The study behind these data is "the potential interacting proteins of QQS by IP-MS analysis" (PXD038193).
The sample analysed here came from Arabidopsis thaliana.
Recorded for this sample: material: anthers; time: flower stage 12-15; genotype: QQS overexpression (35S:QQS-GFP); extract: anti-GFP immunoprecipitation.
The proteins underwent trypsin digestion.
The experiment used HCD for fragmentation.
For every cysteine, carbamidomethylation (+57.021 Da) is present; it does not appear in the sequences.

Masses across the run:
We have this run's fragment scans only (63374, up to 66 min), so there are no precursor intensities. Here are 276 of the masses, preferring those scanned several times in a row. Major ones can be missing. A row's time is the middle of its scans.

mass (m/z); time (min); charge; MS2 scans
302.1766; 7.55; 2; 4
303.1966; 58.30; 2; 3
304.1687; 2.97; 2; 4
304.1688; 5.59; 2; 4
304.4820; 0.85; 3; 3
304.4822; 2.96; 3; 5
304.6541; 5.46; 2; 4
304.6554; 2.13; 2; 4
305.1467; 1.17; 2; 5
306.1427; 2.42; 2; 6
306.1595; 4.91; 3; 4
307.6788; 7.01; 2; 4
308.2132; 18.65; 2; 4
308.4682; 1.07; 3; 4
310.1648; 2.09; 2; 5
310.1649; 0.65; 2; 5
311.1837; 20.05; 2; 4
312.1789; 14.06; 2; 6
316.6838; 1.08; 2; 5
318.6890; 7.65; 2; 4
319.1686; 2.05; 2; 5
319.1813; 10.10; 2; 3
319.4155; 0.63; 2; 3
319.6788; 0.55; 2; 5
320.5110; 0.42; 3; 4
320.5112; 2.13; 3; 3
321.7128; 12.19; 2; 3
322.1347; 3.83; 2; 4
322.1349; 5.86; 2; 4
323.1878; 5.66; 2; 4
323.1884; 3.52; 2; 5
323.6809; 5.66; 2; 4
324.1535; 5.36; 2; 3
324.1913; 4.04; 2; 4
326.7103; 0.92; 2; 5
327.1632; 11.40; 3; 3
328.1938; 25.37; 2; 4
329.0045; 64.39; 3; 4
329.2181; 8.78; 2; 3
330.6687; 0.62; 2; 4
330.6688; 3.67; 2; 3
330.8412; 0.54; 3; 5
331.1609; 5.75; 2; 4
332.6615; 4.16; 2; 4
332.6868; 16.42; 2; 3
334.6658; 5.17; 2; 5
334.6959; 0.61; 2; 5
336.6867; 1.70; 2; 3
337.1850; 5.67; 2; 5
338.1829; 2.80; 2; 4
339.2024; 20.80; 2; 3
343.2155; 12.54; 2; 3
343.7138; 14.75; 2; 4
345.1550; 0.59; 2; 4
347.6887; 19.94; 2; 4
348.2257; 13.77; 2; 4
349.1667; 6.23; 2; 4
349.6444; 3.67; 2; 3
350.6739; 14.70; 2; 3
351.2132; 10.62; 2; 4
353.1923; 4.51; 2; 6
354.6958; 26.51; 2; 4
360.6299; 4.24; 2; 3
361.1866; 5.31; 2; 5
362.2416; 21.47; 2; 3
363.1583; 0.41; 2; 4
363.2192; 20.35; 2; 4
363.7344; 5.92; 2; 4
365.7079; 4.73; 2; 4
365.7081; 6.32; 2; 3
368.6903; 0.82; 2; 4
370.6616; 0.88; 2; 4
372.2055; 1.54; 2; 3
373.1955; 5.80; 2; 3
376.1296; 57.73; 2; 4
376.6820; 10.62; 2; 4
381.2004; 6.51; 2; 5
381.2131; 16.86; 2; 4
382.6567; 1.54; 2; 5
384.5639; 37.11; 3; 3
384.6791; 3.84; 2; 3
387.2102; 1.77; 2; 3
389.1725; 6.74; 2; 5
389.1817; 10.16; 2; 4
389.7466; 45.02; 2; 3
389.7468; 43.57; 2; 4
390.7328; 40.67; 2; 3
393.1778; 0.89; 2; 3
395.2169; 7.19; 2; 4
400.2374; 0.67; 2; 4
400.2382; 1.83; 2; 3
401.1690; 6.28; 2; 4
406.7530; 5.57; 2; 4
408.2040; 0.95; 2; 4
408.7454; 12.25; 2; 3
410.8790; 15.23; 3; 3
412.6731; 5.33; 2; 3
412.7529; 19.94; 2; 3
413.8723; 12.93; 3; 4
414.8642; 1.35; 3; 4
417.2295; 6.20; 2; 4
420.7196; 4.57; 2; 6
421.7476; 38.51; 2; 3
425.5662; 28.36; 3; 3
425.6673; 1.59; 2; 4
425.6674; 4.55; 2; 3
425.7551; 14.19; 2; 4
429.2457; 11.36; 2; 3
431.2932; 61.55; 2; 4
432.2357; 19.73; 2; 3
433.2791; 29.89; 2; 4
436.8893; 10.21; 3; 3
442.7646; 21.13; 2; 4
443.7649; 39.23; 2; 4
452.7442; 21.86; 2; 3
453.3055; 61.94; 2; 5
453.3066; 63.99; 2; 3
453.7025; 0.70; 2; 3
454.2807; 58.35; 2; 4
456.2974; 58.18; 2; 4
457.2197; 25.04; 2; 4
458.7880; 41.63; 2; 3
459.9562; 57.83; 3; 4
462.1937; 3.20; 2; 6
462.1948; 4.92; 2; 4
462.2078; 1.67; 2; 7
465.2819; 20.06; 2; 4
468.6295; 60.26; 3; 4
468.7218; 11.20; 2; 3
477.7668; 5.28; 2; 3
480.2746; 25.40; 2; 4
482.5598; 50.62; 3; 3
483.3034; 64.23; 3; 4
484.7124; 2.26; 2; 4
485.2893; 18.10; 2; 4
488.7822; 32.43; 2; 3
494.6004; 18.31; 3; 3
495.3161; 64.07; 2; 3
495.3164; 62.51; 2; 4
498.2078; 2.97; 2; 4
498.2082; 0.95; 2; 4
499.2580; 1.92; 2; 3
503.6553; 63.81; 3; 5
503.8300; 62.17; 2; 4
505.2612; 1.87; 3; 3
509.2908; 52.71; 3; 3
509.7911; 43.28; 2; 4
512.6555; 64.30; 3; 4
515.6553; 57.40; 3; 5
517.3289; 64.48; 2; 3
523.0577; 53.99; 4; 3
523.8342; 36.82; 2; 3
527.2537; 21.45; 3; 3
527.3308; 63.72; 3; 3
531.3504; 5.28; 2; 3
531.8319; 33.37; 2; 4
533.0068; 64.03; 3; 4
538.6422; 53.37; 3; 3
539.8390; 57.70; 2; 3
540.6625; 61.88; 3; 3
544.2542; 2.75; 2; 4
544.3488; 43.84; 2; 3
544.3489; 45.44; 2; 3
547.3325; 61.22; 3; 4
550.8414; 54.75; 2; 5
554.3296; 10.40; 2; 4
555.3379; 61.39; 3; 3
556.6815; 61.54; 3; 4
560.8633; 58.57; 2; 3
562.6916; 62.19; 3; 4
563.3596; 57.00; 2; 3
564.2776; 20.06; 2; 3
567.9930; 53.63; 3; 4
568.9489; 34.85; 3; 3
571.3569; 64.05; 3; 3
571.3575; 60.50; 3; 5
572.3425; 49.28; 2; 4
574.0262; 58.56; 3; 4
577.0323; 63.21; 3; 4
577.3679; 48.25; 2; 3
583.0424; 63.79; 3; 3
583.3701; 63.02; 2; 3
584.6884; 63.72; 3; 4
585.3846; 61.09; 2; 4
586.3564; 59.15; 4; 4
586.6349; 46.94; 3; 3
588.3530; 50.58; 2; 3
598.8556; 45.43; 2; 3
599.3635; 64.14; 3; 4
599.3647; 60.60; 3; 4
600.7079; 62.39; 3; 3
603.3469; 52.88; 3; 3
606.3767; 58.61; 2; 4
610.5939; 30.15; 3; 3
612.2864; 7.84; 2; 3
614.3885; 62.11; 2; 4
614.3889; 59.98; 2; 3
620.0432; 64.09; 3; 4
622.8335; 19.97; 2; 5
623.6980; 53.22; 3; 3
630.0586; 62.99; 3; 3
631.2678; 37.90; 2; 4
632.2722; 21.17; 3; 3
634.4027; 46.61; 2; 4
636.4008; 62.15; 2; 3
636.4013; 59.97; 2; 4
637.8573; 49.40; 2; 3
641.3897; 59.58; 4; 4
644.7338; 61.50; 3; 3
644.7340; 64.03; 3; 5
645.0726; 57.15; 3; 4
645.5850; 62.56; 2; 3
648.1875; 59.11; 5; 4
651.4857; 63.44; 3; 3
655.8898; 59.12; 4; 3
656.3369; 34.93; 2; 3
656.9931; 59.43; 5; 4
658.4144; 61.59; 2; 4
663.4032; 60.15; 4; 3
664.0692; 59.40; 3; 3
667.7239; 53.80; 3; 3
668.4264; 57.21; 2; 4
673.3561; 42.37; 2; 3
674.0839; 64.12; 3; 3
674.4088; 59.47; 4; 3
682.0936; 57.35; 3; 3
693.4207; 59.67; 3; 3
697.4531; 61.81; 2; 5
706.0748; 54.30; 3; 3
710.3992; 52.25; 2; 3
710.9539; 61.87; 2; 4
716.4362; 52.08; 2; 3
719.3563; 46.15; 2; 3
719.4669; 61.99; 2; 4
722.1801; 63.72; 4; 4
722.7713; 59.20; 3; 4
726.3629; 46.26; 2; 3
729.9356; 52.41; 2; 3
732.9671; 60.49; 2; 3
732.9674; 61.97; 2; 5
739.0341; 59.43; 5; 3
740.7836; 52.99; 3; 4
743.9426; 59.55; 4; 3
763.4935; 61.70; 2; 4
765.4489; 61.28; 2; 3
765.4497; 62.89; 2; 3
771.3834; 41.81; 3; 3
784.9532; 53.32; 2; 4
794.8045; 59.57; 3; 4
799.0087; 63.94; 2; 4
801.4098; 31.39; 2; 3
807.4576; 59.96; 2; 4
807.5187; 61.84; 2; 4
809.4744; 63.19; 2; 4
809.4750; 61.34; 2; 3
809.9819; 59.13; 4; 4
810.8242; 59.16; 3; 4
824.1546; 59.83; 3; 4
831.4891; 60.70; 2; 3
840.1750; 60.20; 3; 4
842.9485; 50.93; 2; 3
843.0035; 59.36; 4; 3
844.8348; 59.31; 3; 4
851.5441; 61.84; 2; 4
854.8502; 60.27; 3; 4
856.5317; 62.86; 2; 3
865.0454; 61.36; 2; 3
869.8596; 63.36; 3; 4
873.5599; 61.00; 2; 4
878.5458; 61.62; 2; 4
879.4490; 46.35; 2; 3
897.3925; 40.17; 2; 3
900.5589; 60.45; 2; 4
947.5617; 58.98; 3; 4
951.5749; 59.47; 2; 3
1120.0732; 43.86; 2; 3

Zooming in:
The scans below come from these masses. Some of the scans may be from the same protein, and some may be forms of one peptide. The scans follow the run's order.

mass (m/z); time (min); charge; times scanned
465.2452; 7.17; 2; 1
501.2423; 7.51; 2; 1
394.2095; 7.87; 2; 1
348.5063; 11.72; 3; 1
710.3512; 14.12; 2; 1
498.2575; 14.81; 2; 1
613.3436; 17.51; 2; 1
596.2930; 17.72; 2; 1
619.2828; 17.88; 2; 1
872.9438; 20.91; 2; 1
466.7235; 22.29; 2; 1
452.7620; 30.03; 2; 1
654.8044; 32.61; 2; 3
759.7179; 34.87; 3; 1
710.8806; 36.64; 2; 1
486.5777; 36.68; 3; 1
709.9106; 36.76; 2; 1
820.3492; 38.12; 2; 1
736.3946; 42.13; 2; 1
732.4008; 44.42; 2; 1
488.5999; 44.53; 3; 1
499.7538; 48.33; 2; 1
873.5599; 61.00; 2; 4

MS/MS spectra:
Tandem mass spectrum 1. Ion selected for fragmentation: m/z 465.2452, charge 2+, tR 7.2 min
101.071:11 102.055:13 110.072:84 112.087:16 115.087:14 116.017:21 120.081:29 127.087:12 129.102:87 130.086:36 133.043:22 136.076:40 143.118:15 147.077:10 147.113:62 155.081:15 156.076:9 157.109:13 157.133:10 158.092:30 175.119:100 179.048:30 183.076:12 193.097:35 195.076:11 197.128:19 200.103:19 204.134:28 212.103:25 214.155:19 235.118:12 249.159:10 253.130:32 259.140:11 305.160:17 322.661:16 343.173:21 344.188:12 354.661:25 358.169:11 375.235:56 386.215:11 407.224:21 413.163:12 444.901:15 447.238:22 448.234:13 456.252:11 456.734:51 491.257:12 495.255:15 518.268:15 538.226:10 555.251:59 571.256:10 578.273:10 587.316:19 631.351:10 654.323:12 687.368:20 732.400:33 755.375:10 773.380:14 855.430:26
Interpreted peaks: {"102.055": "Imm-E", "112.087": "Imm-R-NH3", "157.109": "y1-H2O", "158.092": "y1-NH3", "175.119": "y1", "212.103": "b4-NH3++", "259.140": "y2-NH3", "343.173": "b3", "375.235": "y3", "456.734": "p-NH3++", "538.226": "b5-NH3", "555.251": "b5", "587.316": "y5", "654.323": "b6", "755.375": "b7", "773.380": "y7"}
Hits:
1. RGEPDVTR 0.99

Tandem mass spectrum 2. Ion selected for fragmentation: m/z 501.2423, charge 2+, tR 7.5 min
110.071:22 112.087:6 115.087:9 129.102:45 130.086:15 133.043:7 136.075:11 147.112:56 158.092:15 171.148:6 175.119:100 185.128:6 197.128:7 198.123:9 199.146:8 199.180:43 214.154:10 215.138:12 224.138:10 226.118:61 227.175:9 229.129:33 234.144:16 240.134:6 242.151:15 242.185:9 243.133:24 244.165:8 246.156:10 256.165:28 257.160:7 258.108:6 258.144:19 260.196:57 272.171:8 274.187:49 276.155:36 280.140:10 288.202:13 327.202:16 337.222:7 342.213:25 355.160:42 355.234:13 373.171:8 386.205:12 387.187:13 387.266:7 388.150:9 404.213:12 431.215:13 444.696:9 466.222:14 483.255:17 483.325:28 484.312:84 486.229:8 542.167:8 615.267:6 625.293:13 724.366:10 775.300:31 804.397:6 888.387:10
Interpreted peaks: {"110.071": "Imm-H", "129.102": "y1-H2O", "130.086": "y1-NH3", "133.043": "Imm-C(cam)", "147.112": "y1", "199.180": "a2", "227.175": "b2", "234.144": "y2", "388.150": "y6++", "444.696": "y7++", "486.229": "y4", "615.267": "y5", "775.300": "y6", "888.387": "y7"}
Hits:
1. LLCEHDSK 0.99

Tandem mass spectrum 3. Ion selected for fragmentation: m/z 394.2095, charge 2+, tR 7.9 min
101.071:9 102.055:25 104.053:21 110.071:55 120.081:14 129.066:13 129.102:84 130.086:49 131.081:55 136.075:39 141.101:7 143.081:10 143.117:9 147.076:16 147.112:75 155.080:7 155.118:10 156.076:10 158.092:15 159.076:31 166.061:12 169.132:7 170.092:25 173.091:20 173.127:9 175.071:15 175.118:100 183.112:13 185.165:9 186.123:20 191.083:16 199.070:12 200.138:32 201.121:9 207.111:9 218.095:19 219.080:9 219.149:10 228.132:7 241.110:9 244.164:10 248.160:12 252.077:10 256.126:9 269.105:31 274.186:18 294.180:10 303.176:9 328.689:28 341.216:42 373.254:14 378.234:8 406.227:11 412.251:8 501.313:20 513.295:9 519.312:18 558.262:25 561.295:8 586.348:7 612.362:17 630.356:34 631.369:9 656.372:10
Interpreted peaks: {"104.053": "Imm-M", "110.071": "Imm-H", "129.102": "y1-H2O", "130.086": "y1-NH3", "147.112": "y1", "241.110": "a2", "248.160": "y2", "269.105": "b2", "328.689": "y6++", "406.227": "y4", "519.312": "y5", "656.372": "y6"}
Hits:
1. MHLSATK 0.99

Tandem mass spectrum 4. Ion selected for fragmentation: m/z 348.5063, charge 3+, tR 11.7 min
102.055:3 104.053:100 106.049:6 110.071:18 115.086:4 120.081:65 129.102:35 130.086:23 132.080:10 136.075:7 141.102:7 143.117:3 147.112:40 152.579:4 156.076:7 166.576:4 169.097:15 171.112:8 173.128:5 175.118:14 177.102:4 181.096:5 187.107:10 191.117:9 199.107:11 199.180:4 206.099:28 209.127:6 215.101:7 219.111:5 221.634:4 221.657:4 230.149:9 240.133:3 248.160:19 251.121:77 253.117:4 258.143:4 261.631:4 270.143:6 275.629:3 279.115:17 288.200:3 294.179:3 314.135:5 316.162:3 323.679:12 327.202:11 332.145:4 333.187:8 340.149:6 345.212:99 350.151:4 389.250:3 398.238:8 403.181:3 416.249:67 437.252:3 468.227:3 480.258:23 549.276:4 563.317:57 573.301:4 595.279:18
Interpreted peaks: {"102.055": "Imm-E", "110.071": "Imm-H", "120.081": "Imm-F", "129.102": "y1-H2O", "130.086": "y1-NH3", "147.112": "y1", "166.576": "b3++", "275.629": "b5++", "294.179": "y2", "314.135": "b3-H2O", "332.145": "b3", "340.149": "b6++", "403.181": "b4"}
Hits:
1. HGHAFEAFK 0.99

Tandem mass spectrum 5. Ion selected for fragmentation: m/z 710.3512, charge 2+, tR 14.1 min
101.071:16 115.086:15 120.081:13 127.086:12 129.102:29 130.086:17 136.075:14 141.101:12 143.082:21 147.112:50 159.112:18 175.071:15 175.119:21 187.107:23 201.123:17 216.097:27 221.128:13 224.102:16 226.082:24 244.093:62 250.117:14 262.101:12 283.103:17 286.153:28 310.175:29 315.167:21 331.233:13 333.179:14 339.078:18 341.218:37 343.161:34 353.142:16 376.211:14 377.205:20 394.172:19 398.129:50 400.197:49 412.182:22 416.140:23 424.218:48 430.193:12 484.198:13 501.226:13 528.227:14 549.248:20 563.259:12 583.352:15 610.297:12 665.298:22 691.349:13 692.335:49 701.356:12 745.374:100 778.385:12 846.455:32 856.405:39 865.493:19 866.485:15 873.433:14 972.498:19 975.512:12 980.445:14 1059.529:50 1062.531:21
Interpreted peaks: {"101.071": "Imm-Q", "129.102": "y1-H2O", "130.086": "y1-NH3", "147.112": "y1", "175.071": "b2", "201.123": "y2-NH3", "244.093": "b3-H2O", "262.101": "b3", "315.167": "y3-H2O", "333.179": "y3", "343.161": "b4-H2O", "430.193": "b5-H2O", "528.227": "int(PVSED)", "549.248": "y5", "701.356": "p-H2O++", "745.374": "y7", "856.405": "y8-NH3", "873.433": "y8", "972.498": "y9", "1059.529": "y10"}
Hits:
1. SSSVSVQPVSEDAK 0.99

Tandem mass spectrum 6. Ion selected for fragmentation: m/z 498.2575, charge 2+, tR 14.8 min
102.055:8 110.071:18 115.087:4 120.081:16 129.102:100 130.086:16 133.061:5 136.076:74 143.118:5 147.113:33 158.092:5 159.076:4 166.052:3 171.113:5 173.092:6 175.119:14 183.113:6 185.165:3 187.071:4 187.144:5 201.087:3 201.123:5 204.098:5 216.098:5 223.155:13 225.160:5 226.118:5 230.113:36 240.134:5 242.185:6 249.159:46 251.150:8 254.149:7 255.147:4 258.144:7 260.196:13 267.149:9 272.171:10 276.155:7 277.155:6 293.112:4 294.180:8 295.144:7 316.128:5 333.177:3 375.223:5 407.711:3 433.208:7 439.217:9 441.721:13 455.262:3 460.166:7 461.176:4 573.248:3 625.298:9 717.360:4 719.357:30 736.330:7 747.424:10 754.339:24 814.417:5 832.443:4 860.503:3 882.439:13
Interpreted peaks: {"102.055": "Imm-E", "129.102": "y1-H2O", "130.086": "y1-NH3", "136.076": "Imm-Y", "147.113": "y1", "242.185": "y2-H2O", "249.159": "a2", "260.196": "y2", "277.155": "b2", "375.223": "y3", "460.166": "int(TNED)", "719.357": "y6", "832.443": "y7"}
Hits:
1. YITNEDLK 0.99

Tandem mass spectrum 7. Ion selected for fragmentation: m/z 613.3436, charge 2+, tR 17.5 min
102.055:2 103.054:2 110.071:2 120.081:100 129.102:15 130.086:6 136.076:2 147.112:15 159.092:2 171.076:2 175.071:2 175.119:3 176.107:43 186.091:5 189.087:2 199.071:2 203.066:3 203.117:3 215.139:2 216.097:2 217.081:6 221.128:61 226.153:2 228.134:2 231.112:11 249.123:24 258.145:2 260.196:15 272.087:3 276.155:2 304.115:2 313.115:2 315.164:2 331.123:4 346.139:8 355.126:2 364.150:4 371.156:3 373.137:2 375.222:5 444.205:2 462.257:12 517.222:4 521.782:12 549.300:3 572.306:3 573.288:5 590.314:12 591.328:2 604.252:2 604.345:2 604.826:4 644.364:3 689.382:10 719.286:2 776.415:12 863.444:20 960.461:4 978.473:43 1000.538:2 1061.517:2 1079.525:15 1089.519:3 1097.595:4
Interpreted peaks: {"102.055": "Imm-E", "129.102": "y1-H2O", "130.086": "y1-NH3", "147.112": "y1", "226.153": "b2", "258.145": "y2-H2O", "276.155": "y2", "549.300": "y10++", "604.345": "p-H2O++", "604.826": "p-NH3++", "644.364": "y6", "1000.538": "y9", "1097.595": "y10"}
Hits:
1. KPENLPSALEK 0.90
Likely co-fragmented peptide: FTDSSVQSDIK (2+), giving b2 249.123, y2 260.196, b3 364.150, y4 462.257, y5 590.314, y6 689.382, y7 776.415, y9 978.473, y10 1079.525

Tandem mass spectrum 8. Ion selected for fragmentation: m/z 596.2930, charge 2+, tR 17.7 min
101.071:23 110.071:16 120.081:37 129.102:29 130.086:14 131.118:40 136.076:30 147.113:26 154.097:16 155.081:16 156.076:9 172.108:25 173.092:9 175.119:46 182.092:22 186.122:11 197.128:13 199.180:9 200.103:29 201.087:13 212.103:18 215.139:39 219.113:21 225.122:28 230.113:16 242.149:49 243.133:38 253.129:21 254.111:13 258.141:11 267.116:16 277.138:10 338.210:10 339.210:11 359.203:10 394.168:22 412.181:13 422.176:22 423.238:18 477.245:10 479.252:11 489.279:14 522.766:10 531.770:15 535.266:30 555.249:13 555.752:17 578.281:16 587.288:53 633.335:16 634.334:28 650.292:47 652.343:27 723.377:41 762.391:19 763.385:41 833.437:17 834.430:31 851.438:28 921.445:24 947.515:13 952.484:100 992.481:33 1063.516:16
Interpreted peaks: {"101.071": "a1", "172.108": "a2", "175.119": "y1", "182.092": "b2-H2O", "200.103": "b2", "212.103": "int(AGT-H2O)", "230.113": "int(AGT)", "253.129": "b3-H2O", "254.111": "b3-NH3", "412.181": "b5-NH3", "535.266": "y4", "587.288": "p-H2O++", "650.292": "y5", "921.445": "y8", "992.481": "y9", "1063.516": "y10"}
Hits:
1. QAAGTIDISCR 0.99

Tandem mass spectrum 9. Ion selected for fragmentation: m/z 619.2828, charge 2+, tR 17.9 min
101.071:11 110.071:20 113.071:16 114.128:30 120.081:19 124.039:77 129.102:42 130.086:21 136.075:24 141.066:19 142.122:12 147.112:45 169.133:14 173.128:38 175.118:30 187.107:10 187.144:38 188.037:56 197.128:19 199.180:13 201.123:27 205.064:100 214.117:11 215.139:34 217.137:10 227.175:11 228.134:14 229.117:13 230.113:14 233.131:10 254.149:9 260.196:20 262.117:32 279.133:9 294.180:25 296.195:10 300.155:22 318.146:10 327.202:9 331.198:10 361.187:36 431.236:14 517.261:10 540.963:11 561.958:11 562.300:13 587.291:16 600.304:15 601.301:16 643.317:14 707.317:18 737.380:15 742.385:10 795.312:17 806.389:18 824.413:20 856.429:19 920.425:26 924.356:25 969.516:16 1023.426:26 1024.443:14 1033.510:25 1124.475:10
Interpreted peaks: {"129.102": "y1-H2O", "130.086": "y1-NH3", "147.112": "y1", "187.144": "a2", "197.128": "b2-H2O", "215.139": "b2", "296.195": "b3-H2O", "361.187": "y3-H2O", "795.312": "y7", "924.356": "y8", "1023.426": "y9", "1124.475": "y10"}
Hits:
1. LTVEDDADMTK 0.99

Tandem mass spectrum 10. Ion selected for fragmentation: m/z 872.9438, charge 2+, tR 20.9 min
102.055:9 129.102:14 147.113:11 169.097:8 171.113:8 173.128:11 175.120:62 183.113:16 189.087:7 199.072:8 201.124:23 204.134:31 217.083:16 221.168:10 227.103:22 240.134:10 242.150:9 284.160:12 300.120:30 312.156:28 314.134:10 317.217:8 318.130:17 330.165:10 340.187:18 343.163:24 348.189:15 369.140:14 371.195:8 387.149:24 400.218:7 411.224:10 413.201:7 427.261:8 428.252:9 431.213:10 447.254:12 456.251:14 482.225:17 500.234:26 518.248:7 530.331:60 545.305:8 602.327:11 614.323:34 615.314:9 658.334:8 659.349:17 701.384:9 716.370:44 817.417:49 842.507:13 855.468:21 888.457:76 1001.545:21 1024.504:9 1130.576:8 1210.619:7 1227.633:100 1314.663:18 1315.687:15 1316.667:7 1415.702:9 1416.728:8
Interpreted peaks: {"102.055": "Imm-E", "129.102": "y1-H2O", "147.113": "y1", "171.113": "int(IG)", "173.128": "a2", "183.113": "b2-H2O", "189.087": "int(TS)", "199.072": "int(SE-H2O)", "201.124": "b2", "204.134": "y2", "217.083": "int(SE)", "227.103": "int(PE)", "300.120": "int(SET-H2O)", "312.156": "b3-H2O", "314.134": "int(SPE)", "317.217": "y3", "318.130": "int(SET)", "330.165": "b3", "340.187": "int(PEI)", "411.224": "int(PEIA)", "413.201": "b4-H2O", "431.213": "b4", "500.234": "b5-H2O", "518.248": "b5", "545.305": "y6", "602.327": "y7", "614.323": "y14++", "659.349": "y8", "716.370": "y9", "817.417": "y10", "888.457": "y11", "1001.545": "y12", "1130.576": "y13", "1210.619": "y14-NH3", "1227.633": "y14", "1314.663": "y15", "1415.702": "y16"}
Hits:
1. ISETSPEIATGGGGGNIGK 0.99

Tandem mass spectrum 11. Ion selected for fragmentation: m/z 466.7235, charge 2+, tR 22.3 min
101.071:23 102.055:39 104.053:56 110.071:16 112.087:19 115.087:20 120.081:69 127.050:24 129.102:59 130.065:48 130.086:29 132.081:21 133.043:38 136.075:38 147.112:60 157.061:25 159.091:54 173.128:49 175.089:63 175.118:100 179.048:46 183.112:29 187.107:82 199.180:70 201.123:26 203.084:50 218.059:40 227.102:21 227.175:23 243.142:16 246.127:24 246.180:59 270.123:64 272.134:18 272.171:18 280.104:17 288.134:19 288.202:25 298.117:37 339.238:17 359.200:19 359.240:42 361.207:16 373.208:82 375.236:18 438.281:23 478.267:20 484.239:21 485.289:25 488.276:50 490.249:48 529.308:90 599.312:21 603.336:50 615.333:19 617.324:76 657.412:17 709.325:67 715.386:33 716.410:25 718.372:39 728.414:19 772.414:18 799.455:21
Interpreted peaks: {"112.087": "Imm-R-NH3", "133.043": "a1", "159.091": "Imm-W", "175.118": "y1", "218.059": "b2", "272.171": "y2", "359.200": "y3", "529.308": "y5", "715.386": "y6", "772.414": "y7"}
Hits:
1. CGWGISPR 0.99
Likely co-fragmented peptide: MALIEPEK (2+), giving y1 147.112, b2 203.084, y3 373.208, y5 615.333, y6 728.414, y7 799.455

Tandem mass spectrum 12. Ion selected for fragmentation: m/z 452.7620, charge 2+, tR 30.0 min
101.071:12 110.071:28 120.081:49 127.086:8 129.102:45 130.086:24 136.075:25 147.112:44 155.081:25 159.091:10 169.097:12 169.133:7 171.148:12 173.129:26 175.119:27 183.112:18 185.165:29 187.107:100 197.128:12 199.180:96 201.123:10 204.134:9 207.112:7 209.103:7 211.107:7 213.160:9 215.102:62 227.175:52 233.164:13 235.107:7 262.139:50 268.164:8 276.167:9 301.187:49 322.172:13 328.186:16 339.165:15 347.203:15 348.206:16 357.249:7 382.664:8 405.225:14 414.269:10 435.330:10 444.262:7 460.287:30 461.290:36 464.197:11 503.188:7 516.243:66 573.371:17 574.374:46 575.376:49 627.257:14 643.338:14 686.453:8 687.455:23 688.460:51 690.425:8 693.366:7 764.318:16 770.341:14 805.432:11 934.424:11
Interpreted peaks: {"129.102": "y1-H2O", "130.086": "y1-NH3", "136.075": "Imm-Y", "147.112": "y1", "187.107": "a2", "204.134": "y2", "215.102": "b2", "268.164": "int(LPG)", "301.187": "y3", "328.186": "b3", "414.269": "y4"}
Hits:
1. VDLYLPGK 0.98

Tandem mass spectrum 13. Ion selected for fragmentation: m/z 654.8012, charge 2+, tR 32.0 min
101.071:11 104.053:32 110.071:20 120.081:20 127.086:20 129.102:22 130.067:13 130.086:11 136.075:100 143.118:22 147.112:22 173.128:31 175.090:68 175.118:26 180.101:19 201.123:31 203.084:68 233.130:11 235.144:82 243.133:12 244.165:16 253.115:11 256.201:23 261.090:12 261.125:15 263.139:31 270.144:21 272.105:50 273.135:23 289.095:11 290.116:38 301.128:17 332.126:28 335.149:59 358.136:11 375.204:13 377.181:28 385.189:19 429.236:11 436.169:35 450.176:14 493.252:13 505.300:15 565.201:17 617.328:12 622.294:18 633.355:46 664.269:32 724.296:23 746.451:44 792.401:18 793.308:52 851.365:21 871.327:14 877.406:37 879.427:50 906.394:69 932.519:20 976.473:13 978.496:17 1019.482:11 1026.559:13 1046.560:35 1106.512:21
Interpreted peaks: {"104.053": "Imm-M", "175.090": "a2", "175.118": "y1", "203.084": "b2", "272.105": "b3-H2O", "290.116": "b3", "335.149": "y2", "385.189": "b4-H2O", "450.176": "y3", "565.201": "y4", "664.269": "y5", "793.308": "y6", "906.394": "y7", "1019.482": "y8", "1106.512": "y9"}
Hits:
1. MASILEVDDCR 0.99

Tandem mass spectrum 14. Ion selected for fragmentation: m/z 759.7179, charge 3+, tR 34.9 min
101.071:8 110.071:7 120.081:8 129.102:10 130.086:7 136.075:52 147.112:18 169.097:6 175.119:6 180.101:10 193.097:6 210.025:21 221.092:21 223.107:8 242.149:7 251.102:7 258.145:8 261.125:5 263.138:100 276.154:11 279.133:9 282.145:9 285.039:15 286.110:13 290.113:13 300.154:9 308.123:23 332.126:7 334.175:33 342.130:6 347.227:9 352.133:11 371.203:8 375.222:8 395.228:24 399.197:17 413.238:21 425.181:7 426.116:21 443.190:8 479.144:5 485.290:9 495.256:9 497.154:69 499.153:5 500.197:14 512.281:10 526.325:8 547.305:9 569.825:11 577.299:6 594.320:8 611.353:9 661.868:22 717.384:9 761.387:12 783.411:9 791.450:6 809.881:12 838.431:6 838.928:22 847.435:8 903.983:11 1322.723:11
Interpreted peaks: {"101.071": "Imm-Q", "110.071": "Imm-H", "129.102": "y1-H2O", "130.086": "y1-NH3", "136.075": "Imm-Y", "147.112": "y1", "193.097": "a2", "221.092": "b2", "258.145": "y2-H2O", "276.154": "y2", "282.145": "int(PSP)", "290.113": "b3-H2O", "308.123": "b3", "375.222": "y3", "395.228": "int(PSPL)", "569.825": "y10++", "661.868": "y12++", "717.384": "y13-H2O++", "783.411": "y14++", "791.450": "y7", "838.431": "y15-H2O++", "838.928": "y15-NH3++", "847.435": "y15++", "903.983": "y16++", "1322.723": "y12"}
Hits:
1. YGSYLQNEPSPLHTTTIVEK 0.99

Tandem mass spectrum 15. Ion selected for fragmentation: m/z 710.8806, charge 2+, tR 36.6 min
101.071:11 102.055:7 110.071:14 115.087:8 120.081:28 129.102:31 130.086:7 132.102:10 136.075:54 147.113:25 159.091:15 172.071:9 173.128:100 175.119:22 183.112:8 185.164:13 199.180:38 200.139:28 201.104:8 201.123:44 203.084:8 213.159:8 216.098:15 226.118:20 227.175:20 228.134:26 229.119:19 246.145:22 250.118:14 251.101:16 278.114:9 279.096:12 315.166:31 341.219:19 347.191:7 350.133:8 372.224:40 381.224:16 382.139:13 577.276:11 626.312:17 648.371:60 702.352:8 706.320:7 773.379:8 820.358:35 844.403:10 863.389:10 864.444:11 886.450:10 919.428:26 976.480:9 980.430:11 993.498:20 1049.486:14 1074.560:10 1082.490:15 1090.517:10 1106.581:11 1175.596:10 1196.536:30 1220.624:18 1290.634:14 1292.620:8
Interpreted peaks: {"102.055": "Imm-E", "132.102": "y1", "136.075": "Imm-Y", "173.128": "a2", "183.112": "b2-H2O", "201.123": "b2", "228.134": "y2-H2O", "229.119": "y2-NH3", "246.145": "y2", "315.166": "b3", "341.219": "int(LNI)", "347.191": "y3", "702.352": "p-NH3++", "864.444": "y7", "976.480": "y8-NH3", "993.498": "y8", "1074.560": "b9", "1106.581": "y9", "1175.596": "b10", "1220.624": "y10"}
Hits:
1. SLNIERPTYTNL 0.90

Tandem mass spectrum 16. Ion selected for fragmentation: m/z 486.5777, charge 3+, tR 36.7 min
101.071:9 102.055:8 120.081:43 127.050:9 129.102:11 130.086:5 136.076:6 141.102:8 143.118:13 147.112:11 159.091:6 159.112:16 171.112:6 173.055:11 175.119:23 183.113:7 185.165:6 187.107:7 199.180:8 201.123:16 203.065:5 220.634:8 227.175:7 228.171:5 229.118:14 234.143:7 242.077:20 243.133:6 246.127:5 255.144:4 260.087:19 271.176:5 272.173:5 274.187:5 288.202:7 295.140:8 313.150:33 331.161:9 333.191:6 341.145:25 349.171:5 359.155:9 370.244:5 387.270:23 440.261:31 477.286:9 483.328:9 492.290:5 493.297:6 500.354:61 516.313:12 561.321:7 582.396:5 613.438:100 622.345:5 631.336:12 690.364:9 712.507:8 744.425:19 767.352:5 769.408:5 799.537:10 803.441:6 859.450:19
Interpreted peaks: -
Hits: unidentified

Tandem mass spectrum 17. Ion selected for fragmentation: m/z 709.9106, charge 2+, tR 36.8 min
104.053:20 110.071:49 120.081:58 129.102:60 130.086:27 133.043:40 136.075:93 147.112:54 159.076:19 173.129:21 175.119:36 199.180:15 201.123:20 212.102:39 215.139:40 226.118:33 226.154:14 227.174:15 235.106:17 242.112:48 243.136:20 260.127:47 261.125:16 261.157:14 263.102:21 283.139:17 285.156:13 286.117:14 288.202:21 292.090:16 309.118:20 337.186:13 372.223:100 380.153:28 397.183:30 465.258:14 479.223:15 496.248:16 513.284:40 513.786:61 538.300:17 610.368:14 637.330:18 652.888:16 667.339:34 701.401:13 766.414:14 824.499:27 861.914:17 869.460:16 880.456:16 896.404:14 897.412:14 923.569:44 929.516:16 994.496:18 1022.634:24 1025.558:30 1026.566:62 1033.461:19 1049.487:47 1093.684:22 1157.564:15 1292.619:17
Interpreted peaks: {"110.071": "Imm-H", "129.102": "y1-H2O", "130.086": "y1-NH3", "147.112": "y1", "212.102": "b2", "283.139": "int(PNA)", "285.156": "int(NAV)", "309.118": "b3-NH3", "380.153": "b4-NH3", "397.183": "b4", "479.223": "b5-NH3", "496.248": "b5", "610.368": "y5", "652.888": "y12++", "701.401": "p-NH3++", "824.499": "y7", "923.569": "y8", "1022.634": "y9", "1093.684": "y10"}
Hits:
1. NPNAVVTLHNLVK 0.99
Likely co-fragmented peptide: FDYNNVEYSLR (2+), giving y1 175.119, b2 263.102, y2 288.202, y4 538.300, y5 667.339, y6 766.414, y7 880.456, y8 994.496, y9 1157.564

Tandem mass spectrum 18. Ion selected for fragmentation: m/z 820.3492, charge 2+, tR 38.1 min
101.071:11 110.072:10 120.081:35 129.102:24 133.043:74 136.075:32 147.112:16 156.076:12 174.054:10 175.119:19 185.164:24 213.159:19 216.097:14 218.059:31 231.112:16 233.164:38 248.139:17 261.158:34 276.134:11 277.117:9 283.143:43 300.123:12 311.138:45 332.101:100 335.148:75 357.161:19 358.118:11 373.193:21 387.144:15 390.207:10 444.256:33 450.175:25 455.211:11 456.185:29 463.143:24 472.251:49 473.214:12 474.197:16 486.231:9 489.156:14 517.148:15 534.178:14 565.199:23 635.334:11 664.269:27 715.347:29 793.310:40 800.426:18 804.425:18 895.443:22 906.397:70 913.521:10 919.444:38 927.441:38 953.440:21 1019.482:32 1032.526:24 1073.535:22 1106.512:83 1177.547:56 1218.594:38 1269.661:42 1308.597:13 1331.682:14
Compared with scan 13, this peptide measures about 331.10 Da heavier. The peaks in common include scan 13's y2, y3, y4, y5, y6, y7, y8 and y9. Moved by the same mass: scan 13's b2 to 534.178 (b5 here).
Interpreted peaks: {"133.043": "a1", "175.119": "y1", "218.059": "b2", "332.101": "b3", "335.148": "y2", "450.175": "y3", "463.143": "b4", "517.148": "b5-NH3", "534.178": "b5", "565.199": "y4", "664.269": "y5", "793.310": "y6", "906.397": "y7", "1019.482": "y8", "1106.512": "y9", "1177.547": "y10", "1308.597": "y11"}
Hits:
1. CGNMASILEVDDCR 0.99

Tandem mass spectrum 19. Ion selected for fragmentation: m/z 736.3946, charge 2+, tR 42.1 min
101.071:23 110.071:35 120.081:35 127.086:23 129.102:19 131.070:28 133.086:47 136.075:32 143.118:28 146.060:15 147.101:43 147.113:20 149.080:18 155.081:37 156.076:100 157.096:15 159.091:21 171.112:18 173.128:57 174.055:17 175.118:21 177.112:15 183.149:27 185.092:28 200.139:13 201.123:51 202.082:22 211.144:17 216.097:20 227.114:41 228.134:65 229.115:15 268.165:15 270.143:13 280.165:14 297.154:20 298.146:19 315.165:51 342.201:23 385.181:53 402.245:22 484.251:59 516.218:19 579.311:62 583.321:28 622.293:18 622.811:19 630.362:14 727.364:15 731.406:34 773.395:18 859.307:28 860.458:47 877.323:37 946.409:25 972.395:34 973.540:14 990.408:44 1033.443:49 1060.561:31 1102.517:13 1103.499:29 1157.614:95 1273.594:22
Interpreted peaks: {"175.118": "y1", "200.139": "a3", "228.134": "b3", "297.154": "b4-H2O", "315.165": "b4", "402.245": "y3", "579.311": "y10++", "630.362": "y5", "731.406": "y6", "1060.561": "y9", "1157.614": "y10"}
Hits:
1. GGLSPSIETLDNIR 0.99

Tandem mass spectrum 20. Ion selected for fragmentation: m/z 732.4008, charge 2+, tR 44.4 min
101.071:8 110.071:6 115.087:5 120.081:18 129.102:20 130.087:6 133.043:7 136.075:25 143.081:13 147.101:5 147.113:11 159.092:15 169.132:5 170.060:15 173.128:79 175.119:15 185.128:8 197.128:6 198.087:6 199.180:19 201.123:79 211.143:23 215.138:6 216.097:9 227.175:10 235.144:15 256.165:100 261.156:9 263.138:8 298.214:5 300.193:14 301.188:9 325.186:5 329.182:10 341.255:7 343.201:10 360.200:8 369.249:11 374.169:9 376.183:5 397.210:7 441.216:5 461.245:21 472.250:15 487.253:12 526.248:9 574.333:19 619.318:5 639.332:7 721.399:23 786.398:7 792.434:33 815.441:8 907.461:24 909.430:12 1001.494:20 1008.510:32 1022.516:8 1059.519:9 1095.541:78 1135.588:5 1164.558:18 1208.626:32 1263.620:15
Interpreted peaks: {"115.087": "a2", "120.081": "Imm-F", "143.081": "b2", "175.119": "y1", "185.128": "int(AI)", "197.128": "int(LT-H2O)", "198.087": "int(TN-H2O)", "199.180": "int(IL-CO)", "215.138": "int(LT)", "216.097": "int(TN)", "227.175": "int(IL)", "256.165": "b3", "298.214": "int(AIL)", "329.182": "int(LTN)", "341.255": "a4", "360.200": "y3", "369.249": "b4", "461.245": "y4", "574.333": "y5", "721.399": "y6", "792.434": "y7", "907.461": "y8", "1008.510": "y9", "1095.541": "y10", "1208.626": "y11"}
Hits:
1. AAILSTDAFLTNAR 0.90
Likely co-fragmented peptide: TVVYSQFLESYK (2+), giving y1 147.113, b2 201.123, b3 300.193, y3 397.210, y4 526.248, y5 639.332, y6 786.398, y8 1001.494, y9 1164.558, y10 1263.620

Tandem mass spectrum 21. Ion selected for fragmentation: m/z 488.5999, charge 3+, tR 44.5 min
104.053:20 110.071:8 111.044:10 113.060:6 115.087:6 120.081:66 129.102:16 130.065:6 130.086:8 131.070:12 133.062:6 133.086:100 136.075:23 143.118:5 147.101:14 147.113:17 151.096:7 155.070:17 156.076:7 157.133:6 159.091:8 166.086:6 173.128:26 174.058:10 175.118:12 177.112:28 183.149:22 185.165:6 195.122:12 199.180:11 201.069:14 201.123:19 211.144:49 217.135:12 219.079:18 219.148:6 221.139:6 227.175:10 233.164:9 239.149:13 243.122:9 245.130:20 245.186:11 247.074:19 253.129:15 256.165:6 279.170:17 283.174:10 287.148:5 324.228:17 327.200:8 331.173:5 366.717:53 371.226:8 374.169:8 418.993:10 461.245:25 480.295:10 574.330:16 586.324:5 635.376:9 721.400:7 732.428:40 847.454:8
Same neutral mass as scan 20, in a different charge state and at about the same time. The peaks in common include scan 20's b3, y1, y4, y5 and y6.
Interpreted peaks: {"115.087": "a2", "120.081": "Imm-F", "175.118": "y1", "256.165": "b3", "461.245": "y4", "574.330": "y5", "721.400": "y6"}
Hits:
1. AAILSTDAFLTNAR 0.90

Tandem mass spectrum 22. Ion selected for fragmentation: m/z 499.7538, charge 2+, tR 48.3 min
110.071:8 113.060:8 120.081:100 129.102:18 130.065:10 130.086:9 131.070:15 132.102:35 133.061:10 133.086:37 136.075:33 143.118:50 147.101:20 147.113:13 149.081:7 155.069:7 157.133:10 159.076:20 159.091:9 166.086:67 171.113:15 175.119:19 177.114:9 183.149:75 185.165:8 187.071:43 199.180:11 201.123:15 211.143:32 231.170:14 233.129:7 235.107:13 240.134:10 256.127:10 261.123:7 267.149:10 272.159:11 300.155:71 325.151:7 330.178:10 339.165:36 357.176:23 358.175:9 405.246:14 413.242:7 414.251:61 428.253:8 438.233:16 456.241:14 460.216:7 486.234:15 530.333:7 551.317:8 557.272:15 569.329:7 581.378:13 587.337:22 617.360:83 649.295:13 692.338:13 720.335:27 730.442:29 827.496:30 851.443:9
Interpreted peaks: {"120.081": "Imm-F", "136.075": "Imm-Y", "166.086": "y1", "233.129": "a2", "261.123": "b2", "330.178": "a3", "358.175": "b3", "649.295": "b5", "692.338": "a6", "720.335": "b6"}
Hits:
1. YPPYQAIF 0.70

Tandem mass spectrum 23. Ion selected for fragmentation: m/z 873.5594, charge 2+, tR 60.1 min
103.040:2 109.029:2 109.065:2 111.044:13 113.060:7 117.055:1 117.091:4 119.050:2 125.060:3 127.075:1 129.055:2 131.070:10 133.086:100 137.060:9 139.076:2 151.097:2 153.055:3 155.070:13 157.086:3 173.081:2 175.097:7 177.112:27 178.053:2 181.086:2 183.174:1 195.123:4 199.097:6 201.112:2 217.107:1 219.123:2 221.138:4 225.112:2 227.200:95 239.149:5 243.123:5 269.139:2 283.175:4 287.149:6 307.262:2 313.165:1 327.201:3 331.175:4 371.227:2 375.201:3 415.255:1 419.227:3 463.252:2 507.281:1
Interpreted peaks: -
Hits: unidentified

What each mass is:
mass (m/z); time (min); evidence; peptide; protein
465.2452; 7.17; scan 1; RGEPDVTR; PP2A3 (or a close relative)
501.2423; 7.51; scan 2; LLCEHDSK; PMRT15
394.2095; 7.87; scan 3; MHLSATK; VHA-d1 (or a close relative)
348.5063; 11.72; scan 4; HGHAFEAFK; At2g40290 (or a close relative)
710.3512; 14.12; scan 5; SSSVSVQPVSEDAK; EMB86
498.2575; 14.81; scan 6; YITNEDLK; SLD1
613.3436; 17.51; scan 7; KPENLPSALEK; EMB86
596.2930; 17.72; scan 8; QAAGTIDISCR; SLD1
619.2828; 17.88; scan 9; LTVEDDADMTK; EMB86
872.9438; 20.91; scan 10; ISETSPEIATGGGGGNIGK; Protein RETICULATA-RELATED 1, chloroplastic (A0A654G4D5)
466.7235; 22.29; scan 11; CGWGISPR; PP2A3 (or a close relative)
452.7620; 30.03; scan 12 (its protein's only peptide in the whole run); VDLYLPGK; BXL3 (rests on one peptide)
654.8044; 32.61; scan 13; MASILEVDDCR; PP2A3 (or a close relative)
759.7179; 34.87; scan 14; YGSYLQNEPSPLHTTTIVEK; VHA-d1
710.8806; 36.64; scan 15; SLNIERPTYTNL; TUBA6
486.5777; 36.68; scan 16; unknown; -
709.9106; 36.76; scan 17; NPNAVVTLHNLVK; PMRT15
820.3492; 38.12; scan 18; CGNMASILEVDDCR; PP2A3 (or a close relative)
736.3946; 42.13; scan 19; GGLSPSIETLDNIR; PP2A3 (or a close relative)
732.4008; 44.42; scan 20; AAILSTDAFLTNAR; PMRT15
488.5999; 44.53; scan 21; AAILSTDAFLTNAR; PMRT15
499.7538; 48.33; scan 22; YPPYQAIF (uncertain); VHA-d1 (or a close relative), if the peptide is right
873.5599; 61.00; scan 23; unknown; -

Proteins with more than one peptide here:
- Scans 1, 11, 13, 18 and 19: 5 peptides of Serine/threonine-protein phosphatase PP2A-3 catalytic subunit (PP2A3, Q07100). These scans cover residues 172-185, 211-218, 273-286 and 299-306 of its 313 residues. Each could also come from a close relative.
- Scans 2, 17, 20 and 21: 3 peptides of Protein arginine N-methyltransferase 1.5 (PMRT15, Q8GWT4). These scans cover residues 187-194, 221-234 and 400-412 of its 642 residues.
- Scans 3 and 14: 2 peptides of V-type proton ATPase subunit d1 (VHA-d1, Q9LJI5). These scans cover residues 47-73 of its 351 residues. 1 of the peptides could also come from a close relative. Scan 22 may belong here too.
- Scans 5, 7 and 9: 3 peptides of Alanine--tRNA ligase, chloroplastic/mitochondrial (EMB86, Q9FFC7). These scans cover residues 57-70, 526-536 and 954-964 of its 978 residues.
- Scans 6 and 8: 2 peptides of Delta(8)-fatty-acid desaturase 1 (SLD1, Q9ZRP7). These scans cover residues 9-16 and 351-361 of its 449 residues.